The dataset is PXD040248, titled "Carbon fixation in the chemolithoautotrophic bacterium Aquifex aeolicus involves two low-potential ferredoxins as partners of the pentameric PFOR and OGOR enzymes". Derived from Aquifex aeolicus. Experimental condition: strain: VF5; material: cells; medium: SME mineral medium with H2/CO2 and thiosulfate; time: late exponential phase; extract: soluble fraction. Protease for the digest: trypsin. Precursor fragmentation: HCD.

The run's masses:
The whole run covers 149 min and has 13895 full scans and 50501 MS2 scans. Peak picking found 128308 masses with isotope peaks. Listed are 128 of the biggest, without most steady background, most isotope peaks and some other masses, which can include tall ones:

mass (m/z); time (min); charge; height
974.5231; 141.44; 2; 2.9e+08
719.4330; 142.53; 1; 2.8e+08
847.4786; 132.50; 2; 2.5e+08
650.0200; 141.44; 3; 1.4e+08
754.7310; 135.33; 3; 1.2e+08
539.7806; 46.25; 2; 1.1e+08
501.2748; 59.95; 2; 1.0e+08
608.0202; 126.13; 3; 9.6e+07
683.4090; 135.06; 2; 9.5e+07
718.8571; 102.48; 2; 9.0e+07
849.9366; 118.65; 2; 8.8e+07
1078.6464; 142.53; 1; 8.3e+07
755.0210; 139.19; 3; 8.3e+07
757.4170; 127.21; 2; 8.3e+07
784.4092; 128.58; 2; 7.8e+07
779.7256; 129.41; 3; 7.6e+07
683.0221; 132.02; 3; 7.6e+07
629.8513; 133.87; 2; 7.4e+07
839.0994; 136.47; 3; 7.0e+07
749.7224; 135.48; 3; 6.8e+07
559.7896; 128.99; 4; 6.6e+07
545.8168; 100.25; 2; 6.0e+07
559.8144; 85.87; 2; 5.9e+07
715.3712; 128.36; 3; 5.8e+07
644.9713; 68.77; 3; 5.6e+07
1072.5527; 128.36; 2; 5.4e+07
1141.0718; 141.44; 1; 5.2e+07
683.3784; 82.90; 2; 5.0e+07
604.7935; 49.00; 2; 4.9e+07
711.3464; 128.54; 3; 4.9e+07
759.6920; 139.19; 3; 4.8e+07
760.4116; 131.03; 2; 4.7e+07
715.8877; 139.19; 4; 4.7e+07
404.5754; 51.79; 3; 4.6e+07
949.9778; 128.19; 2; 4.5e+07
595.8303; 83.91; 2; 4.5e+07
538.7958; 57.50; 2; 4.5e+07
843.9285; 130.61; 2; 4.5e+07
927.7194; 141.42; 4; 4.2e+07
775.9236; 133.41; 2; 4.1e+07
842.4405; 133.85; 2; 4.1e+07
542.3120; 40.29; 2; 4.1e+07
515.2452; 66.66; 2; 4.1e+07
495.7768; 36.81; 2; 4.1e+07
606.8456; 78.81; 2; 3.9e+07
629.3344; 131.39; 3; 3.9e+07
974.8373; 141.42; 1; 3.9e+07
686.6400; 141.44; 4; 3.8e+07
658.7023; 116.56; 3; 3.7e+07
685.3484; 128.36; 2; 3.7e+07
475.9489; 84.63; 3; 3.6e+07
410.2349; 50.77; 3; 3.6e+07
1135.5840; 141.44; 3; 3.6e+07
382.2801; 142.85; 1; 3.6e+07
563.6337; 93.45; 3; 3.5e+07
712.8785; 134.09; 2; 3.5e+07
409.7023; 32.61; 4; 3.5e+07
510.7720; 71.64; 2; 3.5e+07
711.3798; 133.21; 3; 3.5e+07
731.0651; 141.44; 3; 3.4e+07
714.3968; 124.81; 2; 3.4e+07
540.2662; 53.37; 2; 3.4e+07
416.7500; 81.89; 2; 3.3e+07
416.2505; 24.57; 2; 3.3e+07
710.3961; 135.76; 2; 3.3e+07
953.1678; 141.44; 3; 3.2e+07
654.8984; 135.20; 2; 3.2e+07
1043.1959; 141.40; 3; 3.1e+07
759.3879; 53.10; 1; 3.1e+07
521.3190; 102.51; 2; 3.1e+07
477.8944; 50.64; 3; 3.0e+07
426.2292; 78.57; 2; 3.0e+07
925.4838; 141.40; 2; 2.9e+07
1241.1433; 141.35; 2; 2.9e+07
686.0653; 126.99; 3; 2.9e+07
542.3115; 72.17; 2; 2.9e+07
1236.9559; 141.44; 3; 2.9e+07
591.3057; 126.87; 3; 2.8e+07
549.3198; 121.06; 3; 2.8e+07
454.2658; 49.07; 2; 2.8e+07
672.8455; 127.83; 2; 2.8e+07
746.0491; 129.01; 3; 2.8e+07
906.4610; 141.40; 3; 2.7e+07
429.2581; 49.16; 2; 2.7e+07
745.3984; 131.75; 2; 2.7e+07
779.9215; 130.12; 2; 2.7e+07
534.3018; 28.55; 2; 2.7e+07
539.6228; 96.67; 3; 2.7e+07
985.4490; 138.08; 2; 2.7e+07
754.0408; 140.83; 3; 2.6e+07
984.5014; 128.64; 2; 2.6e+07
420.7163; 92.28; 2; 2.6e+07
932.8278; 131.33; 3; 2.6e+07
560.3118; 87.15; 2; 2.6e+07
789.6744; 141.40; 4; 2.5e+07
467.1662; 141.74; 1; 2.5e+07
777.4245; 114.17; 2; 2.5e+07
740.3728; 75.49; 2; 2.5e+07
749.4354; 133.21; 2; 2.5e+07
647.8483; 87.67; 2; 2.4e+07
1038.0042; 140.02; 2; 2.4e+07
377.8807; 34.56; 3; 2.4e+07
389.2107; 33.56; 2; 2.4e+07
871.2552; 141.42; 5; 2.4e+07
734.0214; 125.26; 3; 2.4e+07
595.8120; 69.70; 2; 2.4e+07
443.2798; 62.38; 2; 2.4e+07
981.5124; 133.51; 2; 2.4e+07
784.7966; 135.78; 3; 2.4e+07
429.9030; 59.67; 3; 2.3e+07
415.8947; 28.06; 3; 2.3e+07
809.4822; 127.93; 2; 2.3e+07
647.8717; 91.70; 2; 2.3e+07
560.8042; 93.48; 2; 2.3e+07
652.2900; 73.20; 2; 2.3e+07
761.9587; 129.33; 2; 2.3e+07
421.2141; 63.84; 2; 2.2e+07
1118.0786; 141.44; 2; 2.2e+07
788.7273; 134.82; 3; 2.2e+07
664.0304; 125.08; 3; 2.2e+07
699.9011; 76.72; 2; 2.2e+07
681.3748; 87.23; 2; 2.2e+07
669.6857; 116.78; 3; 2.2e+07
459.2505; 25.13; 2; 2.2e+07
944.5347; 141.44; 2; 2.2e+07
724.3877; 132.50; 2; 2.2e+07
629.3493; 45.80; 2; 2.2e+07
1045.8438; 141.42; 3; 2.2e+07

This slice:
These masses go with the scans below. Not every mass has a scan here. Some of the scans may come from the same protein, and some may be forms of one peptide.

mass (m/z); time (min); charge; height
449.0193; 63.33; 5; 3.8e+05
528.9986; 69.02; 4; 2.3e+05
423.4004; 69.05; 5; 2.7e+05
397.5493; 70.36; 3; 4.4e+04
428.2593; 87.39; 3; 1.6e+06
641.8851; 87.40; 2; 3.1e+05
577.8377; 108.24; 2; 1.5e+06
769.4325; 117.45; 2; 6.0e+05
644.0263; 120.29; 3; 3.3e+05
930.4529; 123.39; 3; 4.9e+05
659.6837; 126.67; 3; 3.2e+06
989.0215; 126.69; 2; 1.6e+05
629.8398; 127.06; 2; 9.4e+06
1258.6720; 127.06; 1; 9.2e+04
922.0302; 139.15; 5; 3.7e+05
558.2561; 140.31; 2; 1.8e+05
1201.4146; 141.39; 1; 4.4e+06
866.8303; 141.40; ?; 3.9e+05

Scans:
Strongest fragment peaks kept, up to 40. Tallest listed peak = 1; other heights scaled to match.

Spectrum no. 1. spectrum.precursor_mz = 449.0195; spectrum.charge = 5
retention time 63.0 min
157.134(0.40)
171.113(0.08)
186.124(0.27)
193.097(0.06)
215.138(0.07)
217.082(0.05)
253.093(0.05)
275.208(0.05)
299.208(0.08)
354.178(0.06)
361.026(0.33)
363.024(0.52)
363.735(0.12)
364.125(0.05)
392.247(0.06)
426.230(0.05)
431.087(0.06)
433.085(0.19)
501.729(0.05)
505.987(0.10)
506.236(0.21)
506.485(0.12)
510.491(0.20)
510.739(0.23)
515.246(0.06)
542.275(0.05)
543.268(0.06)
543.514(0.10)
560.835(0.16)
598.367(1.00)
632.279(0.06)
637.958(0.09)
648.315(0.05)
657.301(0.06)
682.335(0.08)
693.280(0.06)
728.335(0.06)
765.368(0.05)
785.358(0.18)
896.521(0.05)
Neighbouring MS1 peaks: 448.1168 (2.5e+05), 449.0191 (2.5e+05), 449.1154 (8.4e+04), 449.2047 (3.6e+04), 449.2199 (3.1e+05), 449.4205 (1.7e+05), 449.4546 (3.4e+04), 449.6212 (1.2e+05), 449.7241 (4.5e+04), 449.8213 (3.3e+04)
Likeliest peptide: AIEDHFDHNHELEEHLKK
How sure: 60%
Ion assignments:
a2 157.13
y2 275.21
y10+++ 426.23
y7 896.52

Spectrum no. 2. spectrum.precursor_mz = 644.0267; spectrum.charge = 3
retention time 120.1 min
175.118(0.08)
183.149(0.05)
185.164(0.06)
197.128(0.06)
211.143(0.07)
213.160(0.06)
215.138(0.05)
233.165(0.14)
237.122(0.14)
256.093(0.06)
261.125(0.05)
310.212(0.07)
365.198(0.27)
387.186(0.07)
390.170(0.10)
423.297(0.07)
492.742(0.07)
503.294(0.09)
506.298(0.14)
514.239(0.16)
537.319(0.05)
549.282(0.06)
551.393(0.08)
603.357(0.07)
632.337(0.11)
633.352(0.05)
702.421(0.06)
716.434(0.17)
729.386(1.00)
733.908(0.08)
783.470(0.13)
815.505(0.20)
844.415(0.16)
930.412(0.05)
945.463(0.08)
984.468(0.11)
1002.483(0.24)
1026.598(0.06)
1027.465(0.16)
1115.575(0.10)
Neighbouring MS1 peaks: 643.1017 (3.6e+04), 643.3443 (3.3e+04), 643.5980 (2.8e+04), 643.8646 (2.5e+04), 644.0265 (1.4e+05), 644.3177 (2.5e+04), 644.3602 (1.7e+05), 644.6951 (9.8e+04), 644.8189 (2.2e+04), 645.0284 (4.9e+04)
Likeliest peptide: TYKLPIVLGTDPENTIR
How sure: 99%
Ion assignments:
y1 175.12
internal LP-CO 183.15
internal IV-CO 185.16
internal TI-H2O 197.13
internal LP 211.14
internal IV 213.16
internal TI 215.14
a2 237.12
internal PIV 310.21
y6++ 365.20
internal LGTD 387.19
internal LPIV 423.30
y9-H2O++ 492.74
y4 503.29
b4 506.30
y10-H2O++ 549.28
b5 603.36
y5 632.34
b6 716.43
y6 729.39
b7 815.51
y7 844.42
y8 945.46
y9-H2O 984.47
y9 1002.48
y10 1115.58

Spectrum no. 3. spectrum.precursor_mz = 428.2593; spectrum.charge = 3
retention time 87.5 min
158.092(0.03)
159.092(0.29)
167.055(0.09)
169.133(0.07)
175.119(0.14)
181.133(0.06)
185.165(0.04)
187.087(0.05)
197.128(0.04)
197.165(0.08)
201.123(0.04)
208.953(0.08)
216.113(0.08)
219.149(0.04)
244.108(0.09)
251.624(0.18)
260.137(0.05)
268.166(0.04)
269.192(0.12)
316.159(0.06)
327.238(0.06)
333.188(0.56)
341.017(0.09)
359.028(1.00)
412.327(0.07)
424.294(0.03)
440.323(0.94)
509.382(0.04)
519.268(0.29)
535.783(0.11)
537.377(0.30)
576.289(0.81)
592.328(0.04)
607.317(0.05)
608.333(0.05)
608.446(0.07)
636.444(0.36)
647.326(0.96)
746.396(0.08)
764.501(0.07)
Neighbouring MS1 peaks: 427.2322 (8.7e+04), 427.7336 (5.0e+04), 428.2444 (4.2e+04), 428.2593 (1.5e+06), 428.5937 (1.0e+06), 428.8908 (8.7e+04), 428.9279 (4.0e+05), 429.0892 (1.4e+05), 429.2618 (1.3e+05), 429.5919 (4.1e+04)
Likeliest peptide: KVVLPVAGWGTR
How sure: 99%
Ion assignments:
y1-NH3 158.09
imm(W) 159.09
internal PV-CO 169.13
y1 175.12
internal PV 197.13
internal GW-CO 216.11
internal GW 244.11
y4-NH3++ 251.62
y4++ 260.14
internal PVA 268.17
b5++ 269.19
y3-NH3 316.16
b3 327.24
y3 333.19
a4 412.33
b4 440.32
a5 509.38
y4 519.27
b5 537.38
y5 576.29
a6 608.45
b6 636.44
y6 647.33
y7 746.40
b8 764.50

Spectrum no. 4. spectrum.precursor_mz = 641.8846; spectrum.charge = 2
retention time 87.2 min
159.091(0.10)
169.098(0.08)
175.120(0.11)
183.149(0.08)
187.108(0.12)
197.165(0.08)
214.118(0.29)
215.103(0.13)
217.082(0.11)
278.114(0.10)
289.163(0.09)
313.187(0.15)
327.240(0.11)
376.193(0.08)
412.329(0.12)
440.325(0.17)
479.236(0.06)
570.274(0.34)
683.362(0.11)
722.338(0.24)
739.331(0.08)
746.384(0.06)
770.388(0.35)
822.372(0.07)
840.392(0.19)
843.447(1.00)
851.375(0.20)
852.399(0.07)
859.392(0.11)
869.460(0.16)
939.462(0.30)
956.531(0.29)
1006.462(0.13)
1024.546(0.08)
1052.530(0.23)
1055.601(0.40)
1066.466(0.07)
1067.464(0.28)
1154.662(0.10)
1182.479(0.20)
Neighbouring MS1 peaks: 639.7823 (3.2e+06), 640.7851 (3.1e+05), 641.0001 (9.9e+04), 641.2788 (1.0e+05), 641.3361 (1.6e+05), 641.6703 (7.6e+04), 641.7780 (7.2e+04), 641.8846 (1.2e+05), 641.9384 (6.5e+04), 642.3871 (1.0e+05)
Same neutral mass as scan 3, at another charge and at about the same time. Shared peaks include that scan's b3, b4 and y1.
Likeliest peptide: KVVLPVAGWGTR
How sure: 99%
Ion assignments:
imm(W) 159.09
y1 175.12
b3 327.24
a4 412.33
b4 440.33
y8 843.45
y9 956.53
y10 1055.60
y11 1154.66

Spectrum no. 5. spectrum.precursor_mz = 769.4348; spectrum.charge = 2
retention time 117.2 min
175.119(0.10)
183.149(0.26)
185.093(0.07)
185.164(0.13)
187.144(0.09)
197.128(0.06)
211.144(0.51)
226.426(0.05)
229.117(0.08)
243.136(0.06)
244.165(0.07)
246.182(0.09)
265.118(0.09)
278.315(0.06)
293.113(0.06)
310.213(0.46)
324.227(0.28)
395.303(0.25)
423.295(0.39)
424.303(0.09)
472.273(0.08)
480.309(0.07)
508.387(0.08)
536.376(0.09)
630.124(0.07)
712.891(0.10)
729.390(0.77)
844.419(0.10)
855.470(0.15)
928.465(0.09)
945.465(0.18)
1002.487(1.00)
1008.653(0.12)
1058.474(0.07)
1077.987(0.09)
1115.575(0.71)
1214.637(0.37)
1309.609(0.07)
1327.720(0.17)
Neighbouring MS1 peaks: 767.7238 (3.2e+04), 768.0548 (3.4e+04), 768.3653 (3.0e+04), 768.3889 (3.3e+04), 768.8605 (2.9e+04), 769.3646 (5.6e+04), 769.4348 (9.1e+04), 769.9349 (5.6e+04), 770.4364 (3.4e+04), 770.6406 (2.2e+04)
Against scan 2, this peptide measures about 392.20 Da lighter. Recurring here: that scan's y1, y6, y7, y8, y9 and y10. Moved by the same mass: scan 2's b6 to 324.23 (b3 here), b7 to 423.30 (b4 here).
Likeliest peptide: LPIVLGTDPENTIR
How sure: 99%
Ion assignments:
y1 175.12
a2 183.15
b2 211.14
internal PIV 310.21
b3 324.23
a4 395.30
b4 423.30
a5 508.39
b5 536.38
y13++ 712.89
y6 729.39
y7 844.42
y8 945.47
y9 1002.49
y10 1115.58
y11 1214.64
y12 1327.72

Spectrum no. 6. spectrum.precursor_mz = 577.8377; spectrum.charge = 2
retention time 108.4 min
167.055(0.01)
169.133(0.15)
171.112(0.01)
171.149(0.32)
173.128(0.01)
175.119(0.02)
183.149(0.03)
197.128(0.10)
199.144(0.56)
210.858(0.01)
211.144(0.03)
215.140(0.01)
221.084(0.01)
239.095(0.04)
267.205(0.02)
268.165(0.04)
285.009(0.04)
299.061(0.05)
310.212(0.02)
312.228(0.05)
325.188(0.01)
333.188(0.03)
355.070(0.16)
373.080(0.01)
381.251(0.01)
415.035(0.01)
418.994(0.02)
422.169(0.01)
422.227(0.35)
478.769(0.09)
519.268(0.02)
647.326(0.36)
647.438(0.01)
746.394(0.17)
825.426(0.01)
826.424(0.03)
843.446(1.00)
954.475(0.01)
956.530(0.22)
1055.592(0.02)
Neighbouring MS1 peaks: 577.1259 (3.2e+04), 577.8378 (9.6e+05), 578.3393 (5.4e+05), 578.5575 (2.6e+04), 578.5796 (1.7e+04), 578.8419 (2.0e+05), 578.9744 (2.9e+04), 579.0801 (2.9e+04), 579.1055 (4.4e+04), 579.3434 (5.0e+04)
Against scan 4, this peptide measures about 128.09 Da lighter. The peaks in common include that scan's y1, y8, y9 and y10. Shifted by that mass: scan 4's b3 to 199.14 (b2 here), b4 to 312.23 (b3 here).
Likeliest peptide: VVLPVAGWGTR
How sure: 99%
Ion assignments:
internal PV-CO 169.13
internal VA 171.11
a2 171.15
y1 175.12
internal LP-CO 183.15
internal PV 197.13
b2 199.14
internal LP 211.14
internal PVA 268.17
internal VLP 310.21
b3 312.23
internal PVAG 325.19
y3 333.19
internal LPVA 381.25
y8++ 422.23
y9++ 478.77
y4 519.27
y6 647.33
y7 746.39
y8-NH3 826.42
y8 843.45
y9 956.53
y10 1055.59

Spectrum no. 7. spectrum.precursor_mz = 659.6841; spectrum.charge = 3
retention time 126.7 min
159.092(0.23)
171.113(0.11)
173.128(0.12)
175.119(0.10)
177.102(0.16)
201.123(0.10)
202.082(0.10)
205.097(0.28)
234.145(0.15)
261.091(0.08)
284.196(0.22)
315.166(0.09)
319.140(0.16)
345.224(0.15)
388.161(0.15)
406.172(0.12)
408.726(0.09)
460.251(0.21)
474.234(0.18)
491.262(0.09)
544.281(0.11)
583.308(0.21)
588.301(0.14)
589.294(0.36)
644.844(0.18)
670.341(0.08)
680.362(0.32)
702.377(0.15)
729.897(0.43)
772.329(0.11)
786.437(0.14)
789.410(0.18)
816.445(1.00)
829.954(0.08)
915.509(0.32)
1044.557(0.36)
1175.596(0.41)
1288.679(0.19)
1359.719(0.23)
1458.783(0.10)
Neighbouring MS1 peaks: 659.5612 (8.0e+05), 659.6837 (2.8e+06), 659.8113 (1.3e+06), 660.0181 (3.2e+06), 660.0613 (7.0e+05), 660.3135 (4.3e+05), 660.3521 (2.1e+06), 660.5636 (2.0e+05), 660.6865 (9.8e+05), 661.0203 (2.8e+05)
Likeliest peptide: FGNSIVALMEVPKEEVSK
How sure: 99%
Ion assignments:
internal VA 171.11
internal SI-CO 173.13
a2 177.10
internal SI 201.12
internal NS 202.08
b2 205.10
y2 234.15
internal ME 261.09
internal IVA 284.20
internal NSI 315.17
b3 319.14
b4-H2O 388.16
b4 406.17
y7++ 408.73
internal PKEEV 583.31
y10++ 588.30
y11++ 644.84
internal PKEEVS 670.34
y12++ 680.36
y13++ 729.90
y14++ 786.44
y7 816.45
y15++ 829.95
y8 915.51
y9 1044.56
y10 1175.60
y11 1288.68
y12 1359.72
y13 1458.78

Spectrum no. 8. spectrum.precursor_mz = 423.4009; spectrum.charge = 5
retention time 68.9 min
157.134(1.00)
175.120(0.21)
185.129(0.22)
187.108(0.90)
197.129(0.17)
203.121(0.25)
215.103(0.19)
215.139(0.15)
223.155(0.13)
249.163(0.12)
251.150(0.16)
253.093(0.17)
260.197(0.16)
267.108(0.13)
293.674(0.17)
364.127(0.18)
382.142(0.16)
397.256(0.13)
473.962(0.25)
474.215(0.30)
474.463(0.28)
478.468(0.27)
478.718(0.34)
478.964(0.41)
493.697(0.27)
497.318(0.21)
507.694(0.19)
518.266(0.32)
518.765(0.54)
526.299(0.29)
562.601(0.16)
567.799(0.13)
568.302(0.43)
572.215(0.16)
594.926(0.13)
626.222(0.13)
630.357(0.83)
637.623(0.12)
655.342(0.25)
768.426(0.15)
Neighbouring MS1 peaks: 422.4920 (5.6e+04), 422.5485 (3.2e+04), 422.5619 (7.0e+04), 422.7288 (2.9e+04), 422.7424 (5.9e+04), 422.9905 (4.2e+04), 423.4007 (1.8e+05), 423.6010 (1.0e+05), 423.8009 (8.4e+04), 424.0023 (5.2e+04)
Likeliest peptide: AIEDHFDHNHELEEHLK
How sure: 90%
Ion assignments:
a2 157.13
b2 185.13
y2 260.20
y3 397.26
y4 526.30
y5 655.34
y6 768.43

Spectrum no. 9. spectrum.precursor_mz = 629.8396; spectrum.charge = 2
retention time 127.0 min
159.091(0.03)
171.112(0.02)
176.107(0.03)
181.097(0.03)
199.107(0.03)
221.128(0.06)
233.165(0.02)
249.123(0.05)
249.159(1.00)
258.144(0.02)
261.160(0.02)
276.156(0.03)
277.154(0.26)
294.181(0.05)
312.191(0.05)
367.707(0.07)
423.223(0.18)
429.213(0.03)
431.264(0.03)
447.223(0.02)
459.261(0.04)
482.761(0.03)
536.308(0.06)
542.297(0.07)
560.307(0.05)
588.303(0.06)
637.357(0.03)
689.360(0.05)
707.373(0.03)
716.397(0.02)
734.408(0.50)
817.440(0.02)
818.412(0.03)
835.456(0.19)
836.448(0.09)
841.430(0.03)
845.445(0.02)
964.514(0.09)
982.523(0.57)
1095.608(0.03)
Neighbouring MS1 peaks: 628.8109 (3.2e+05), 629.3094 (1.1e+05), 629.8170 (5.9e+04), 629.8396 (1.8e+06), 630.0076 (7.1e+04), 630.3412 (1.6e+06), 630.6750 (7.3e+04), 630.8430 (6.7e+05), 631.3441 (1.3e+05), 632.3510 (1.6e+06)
Likeliest peptide: YIFTPTIFEK
How sure: 99%
Ion assignments:
internal TP-CO 171.11
internal TP-H2O 181.10
internal TP 199.11
internal FT-CO 221.13
internal IF-CO 233.17
internal FT 249.12
a2 249.16
y2-H2O 258.14
internal IF 261.16
y2 276.16
b2 277.15
internal PTI-H2O 294.18
internal PTI 312.19
y6++ 367.71
y3 423.22
internal FTPT 447.22
internal IFTP 459.26
y8-H2O++ 482.76
y4 536.31
internal PTIFE 588.30
y5 637.36
y6-H2O 716.40
y6 734.41
y7-H2O 817.44
y7 835.46
b7 836.45
y8-H2O 964.51
y8 982.52
y9 1095.61

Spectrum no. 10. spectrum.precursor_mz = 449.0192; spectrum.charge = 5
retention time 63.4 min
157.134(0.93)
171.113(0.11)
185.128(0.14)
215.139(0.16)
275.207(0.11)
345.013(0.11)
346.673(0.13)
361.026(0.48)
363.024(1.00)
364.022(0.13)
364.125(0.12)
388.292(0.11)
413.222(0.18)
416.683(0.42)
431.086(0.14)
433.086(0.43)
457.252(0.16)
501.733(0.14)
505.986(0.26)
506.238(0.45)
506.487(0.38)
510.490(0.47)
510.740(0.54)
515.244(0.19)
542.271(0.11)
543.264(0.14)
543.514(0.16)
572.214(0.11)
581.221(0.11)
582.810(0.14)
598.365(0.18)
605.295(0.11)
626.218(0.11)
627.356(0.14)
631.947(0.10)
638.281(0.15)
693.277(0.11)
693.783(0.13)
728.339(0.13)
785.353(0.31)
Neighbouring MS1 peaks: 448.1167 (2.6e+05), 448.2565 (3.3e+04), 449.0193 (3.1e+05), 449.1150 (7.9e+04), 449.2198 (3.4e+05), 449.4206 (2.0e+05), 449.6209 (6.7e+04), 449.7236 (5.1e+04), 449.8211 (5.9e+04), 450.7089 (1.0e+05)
Likeliest peptide: AIEDHFDHNHELEEHLKK
How sure: 60%
Ion assignments:
a2 157.13
b2 185.13
y2 275.21
y3 388.29
b13-H2O++ 785.35

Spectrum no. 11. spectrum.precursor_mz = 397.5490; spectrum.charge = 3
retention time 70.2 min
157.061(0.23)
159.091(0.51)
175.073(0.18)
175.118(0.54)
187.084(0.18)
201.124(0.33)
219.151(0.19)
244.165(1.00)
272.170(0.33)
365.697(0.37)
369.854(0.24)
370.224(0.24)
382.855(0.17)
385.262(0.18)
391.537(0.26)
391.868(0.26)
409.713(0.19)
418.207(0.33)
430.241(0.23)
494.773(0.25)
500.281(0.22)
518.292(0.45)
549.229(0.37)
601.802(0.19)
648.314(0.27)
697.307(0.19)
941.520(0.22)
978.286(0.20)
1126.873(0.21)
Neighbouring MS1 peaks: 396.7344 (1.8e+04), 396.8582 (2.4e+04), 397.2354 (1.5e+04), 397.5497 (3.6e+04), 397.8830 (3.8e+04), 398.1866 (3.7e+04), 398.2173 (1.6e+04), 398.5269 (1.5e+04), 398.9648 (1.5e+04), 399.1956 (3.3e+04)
Likeliest peptide: VRNYDLWPK
How sure: 65%
Ion assignments:
imm(W) 159.09
y2 244.17
y4++ 272.17
b3 370.22
precursor-NH3+++ 391.87
y3 430.24
b5 648.31

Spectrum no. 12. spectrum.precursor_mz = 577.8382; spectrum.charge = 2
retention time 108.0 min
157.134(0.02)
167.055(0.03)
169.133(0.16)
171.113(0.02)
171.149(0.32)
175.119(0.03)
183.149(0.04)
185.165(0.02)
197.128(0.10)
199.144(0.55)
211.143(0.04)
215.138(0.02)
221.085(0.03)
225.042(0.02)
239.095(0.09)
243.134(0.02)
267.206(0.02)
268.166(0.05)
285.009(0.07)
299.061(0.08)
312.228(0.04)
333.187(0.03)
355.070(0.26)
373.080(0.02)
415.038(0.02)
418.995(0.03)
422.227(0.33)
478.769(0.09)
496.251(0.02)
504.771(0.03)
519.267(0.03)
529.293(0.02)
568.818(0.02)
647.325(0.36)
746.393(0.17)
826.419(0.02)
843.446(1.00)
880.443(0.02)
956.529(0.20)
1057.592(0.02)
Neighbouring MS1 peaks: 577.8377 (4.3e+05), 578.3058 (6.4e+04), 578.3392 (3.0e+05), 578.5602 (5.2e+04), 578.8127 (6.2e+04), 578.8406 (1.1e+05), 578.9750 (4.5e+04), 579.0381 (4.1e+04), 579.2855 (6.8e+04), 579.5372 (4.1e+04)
Same precursor as scan 6 and at about the same time. Recurring here: that scan's y3, y4, y6, y7, y8, y8++, y9 and y9++.
Likeliest peptide: VVLPVAGWGTR
How sure: 99%
Ion assignments:
internal PV-CO 169.13
internal VA 171.11
a2 171.15
y1 175.12
internal LP-CO 183.15
internal PV 197.13
b2 199.14
internal LP 211.14
internal PVA 268.17
b3 312.23
y3 333.19
y8++ 422.23
y9++ 478.77
y4 519.27
y6 647.33
y7 746.39
y8-NH3 826.42
y8 843.45
y9 956.53

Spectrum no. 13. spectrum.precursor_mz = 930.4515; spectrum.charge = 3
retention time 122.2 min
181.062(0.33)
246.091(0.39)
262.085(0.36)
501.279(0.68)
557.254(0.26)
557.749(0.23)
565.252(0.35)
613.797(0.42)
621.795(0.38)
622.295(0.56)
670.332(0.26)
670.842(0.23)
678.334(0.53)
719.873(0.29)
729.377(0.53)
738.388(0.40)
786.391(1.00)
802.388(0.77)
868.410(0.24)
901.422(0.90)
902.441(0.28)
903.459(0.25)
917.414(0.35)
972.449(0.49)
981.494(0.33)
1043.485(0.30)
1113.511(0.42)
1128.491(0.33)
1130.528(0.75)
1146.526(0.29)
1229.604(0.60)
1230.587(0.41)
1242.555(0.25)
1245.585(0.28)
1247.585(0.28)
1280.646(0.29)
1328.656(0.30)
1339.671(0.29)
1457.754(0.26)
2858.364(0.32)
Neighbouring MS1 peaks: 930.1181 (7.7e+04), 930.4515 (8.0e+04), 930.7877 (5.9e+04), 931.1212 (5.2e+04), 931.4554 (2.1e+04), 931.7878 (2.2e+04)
Likeliest peptide: not identified

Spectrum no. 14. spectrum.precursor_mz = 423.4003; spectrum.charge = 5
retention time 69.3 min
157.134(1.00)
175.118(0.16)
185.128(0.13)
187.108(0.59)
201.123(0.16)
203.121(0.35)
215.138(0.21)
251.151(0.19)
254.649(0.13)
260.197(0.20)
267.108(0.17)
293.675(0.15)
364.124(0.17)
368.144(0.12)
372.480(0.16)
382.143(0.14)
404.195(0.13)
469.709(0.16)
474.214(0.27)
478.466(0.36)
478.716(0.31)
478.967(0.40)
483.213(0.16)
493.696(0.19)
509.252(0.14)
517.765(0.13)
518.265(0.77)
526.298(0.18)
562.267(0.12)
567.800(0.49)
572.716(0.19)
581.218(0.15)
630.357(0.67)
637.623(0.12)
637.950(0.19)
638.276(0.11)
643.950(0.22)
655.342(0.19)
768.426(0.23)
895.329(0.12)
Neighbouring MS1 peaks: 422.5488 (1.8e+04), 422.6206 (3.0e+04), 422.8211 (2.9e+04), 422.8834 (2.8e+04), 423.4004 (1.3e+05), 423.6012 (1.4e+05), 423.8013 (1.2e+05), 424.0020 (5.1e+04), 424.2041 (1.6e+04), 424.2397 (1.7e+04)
The same precursor as scan 8 and at about the same time. Shared peaks include that scan's b2, y2, y4, y5 and y6.
Likeliest peptide: AIEDHFDHNHELEEHLK
How sure: 99%
Ion assignments:
a2 157.13
b2 185.13
y4-H2O++ 254.65
y2 260.20
b8++ 483.21
y8-NH3++ 509.25
y8++ 517.77
y4 526.30
y13+++ 562.27
y5 655.34
y6 768.43

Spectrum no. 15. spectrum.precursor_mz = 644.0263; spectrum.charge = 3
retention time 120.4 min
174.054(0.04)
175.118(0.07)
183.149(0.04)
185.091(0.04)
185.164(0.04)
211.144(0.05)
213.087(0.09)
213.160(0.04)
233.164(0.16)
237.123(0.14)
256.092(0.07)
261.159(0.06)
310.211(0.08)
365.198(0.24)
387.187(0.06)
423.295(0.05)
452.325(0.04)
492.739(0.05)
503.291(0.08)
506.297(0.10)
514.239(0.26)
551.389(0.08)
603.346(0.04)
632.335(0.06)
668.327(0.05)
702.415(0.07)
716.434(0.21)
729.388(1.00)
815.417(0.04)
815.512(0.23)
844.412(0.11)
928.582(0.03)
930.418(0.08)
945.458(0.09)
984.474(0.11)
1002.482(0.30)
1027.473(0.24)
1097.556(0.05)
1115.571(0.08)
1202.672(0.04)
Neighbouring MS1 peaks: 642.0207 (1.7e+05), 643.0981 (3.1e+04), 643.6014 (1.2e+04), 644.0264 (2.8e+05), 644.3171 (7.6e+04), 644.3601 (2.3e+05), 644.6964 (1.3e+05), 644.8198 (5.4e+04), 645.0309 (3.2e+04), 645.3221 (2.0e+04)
The same precursor as scan 2 and at about the same time. The peaks in common include scan 2's y4, y5, y6, y6++, y7, y8, y9 and y10.
Likeliest peptide: TYKLPIVLGTDPENTIR
How sure: 99%
Ion assignments:
y1 175.12
internal LP-CO 183.15
internal DP-CO 185.09
internal IV-CO 185.16
internal LP 211.14
internal DP 213.09
internal IV 213.16
a2 237.12
internal PIV 310.21
y6++ 365.20
internal LGTD 387.19
internal LPIV 423.30
internal KLPI 452.33
y9-H2O++ 492.74
y4 503.29
b4 506.30
b5 603.35
y5 632.34
b6 716.43
y6 729.39
b7 815.51
y7 844.41
b8 928.58
y8 945.46
y9-H2O 984.47
y9 1002.48
y10-H2O 1097.56
y10 1115.57

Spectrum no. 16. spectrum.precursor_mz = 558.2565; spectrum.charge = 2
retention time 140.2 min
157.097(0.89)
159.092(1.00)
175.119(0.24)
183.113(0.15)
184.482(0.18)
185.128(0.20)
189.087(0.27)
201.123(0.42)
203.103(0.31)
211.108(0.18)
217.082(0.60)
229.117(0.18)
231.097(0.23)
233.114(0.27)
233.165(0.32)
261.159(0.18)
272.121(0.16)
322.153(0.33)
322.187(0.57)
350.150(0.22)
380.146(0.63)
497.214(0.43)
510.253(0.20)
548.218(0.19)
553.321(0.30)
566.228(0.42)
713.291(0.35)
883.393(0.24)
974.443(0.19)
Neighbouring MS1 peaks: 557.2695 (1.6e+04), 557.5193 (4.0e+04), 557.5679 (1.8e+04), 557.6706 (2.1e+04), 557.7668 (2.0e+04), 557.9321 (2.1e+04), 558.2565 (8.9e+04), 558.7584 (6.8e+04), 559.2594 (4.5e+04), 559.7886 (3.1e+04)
Likeliest peptide: SEYWFIGVD
How sure: 99%
Ion assignments:
internal GV 157.10
imm(W) 159.09
a2 189.09
b2 217.08
y2 233.11
internal FI-CO 233.17
internal FI 261.16
y3-H2O 272.12
internal YW-CO 322.15
internal YW 350.15
b3 380.15
b4-H2O 548.22
b4 566.23
b5 713.29
b7 883.39

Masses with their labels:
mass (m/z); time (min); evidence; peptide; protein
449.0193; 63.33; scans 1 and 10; AIEDHFDHNHELEEHLKK (uncertain); galF, if the peptide is right
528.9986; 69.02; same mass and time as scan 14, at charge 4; AIEDHFDHNHELEEHLK; galF
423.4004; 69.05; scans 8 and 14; AIEDHFDHNHELEEHLK; galF
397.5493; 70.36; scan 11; VRNYDLWPK (uncertain); aq_1075, if the peptide is right
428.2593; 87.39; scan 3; KVVLPVAGWGTR; galF
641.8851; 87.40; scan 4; KVVLPVAGWGTR; galF
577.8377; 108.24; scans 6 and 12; VVLPVAGWGTR; galF
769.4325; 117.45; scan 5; LPIVLGTDPENTIR; aq_1075
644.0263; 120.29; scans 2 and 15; TYKLPIVLGTDPENTIR; aq_1075
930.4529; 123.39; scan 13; unlabelled; -
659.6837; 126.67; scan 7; FGNSIVALMEVPKEEVSK; galF
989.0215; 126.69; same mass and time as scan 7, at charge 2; FGNSIVALMEVPKEEVSK; galF
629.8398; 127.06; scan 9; YIFTPTIFEK; galF
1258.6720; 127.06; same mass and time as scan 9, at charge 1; YIFTPTIFEK; galF
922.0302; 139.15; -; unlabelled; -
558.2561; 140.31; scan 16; SEYWFIGVD; aq_1075
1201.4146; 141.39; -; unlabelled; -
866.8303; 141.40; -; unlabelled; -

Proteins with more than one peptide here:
- Scans 2, 5, 15 and 16: 3 peptides of Uncharacterized protein aq_1075 (aq_1075, O67169). These scans cover residues 4-20 and 157-165 of its 165 residues. Scan 11 may belong here too.
- Scans 3, 4, 6, 7, 8, 9, 12 and 14: 5 peptides of UTP--glucose-1-phosphate uridylyltransferase (galF, O67602). These scans cover residues 6-17, 63-79, 152-169 and 207-216 of its 297 residues. Scans 1 and 10 may belong here too.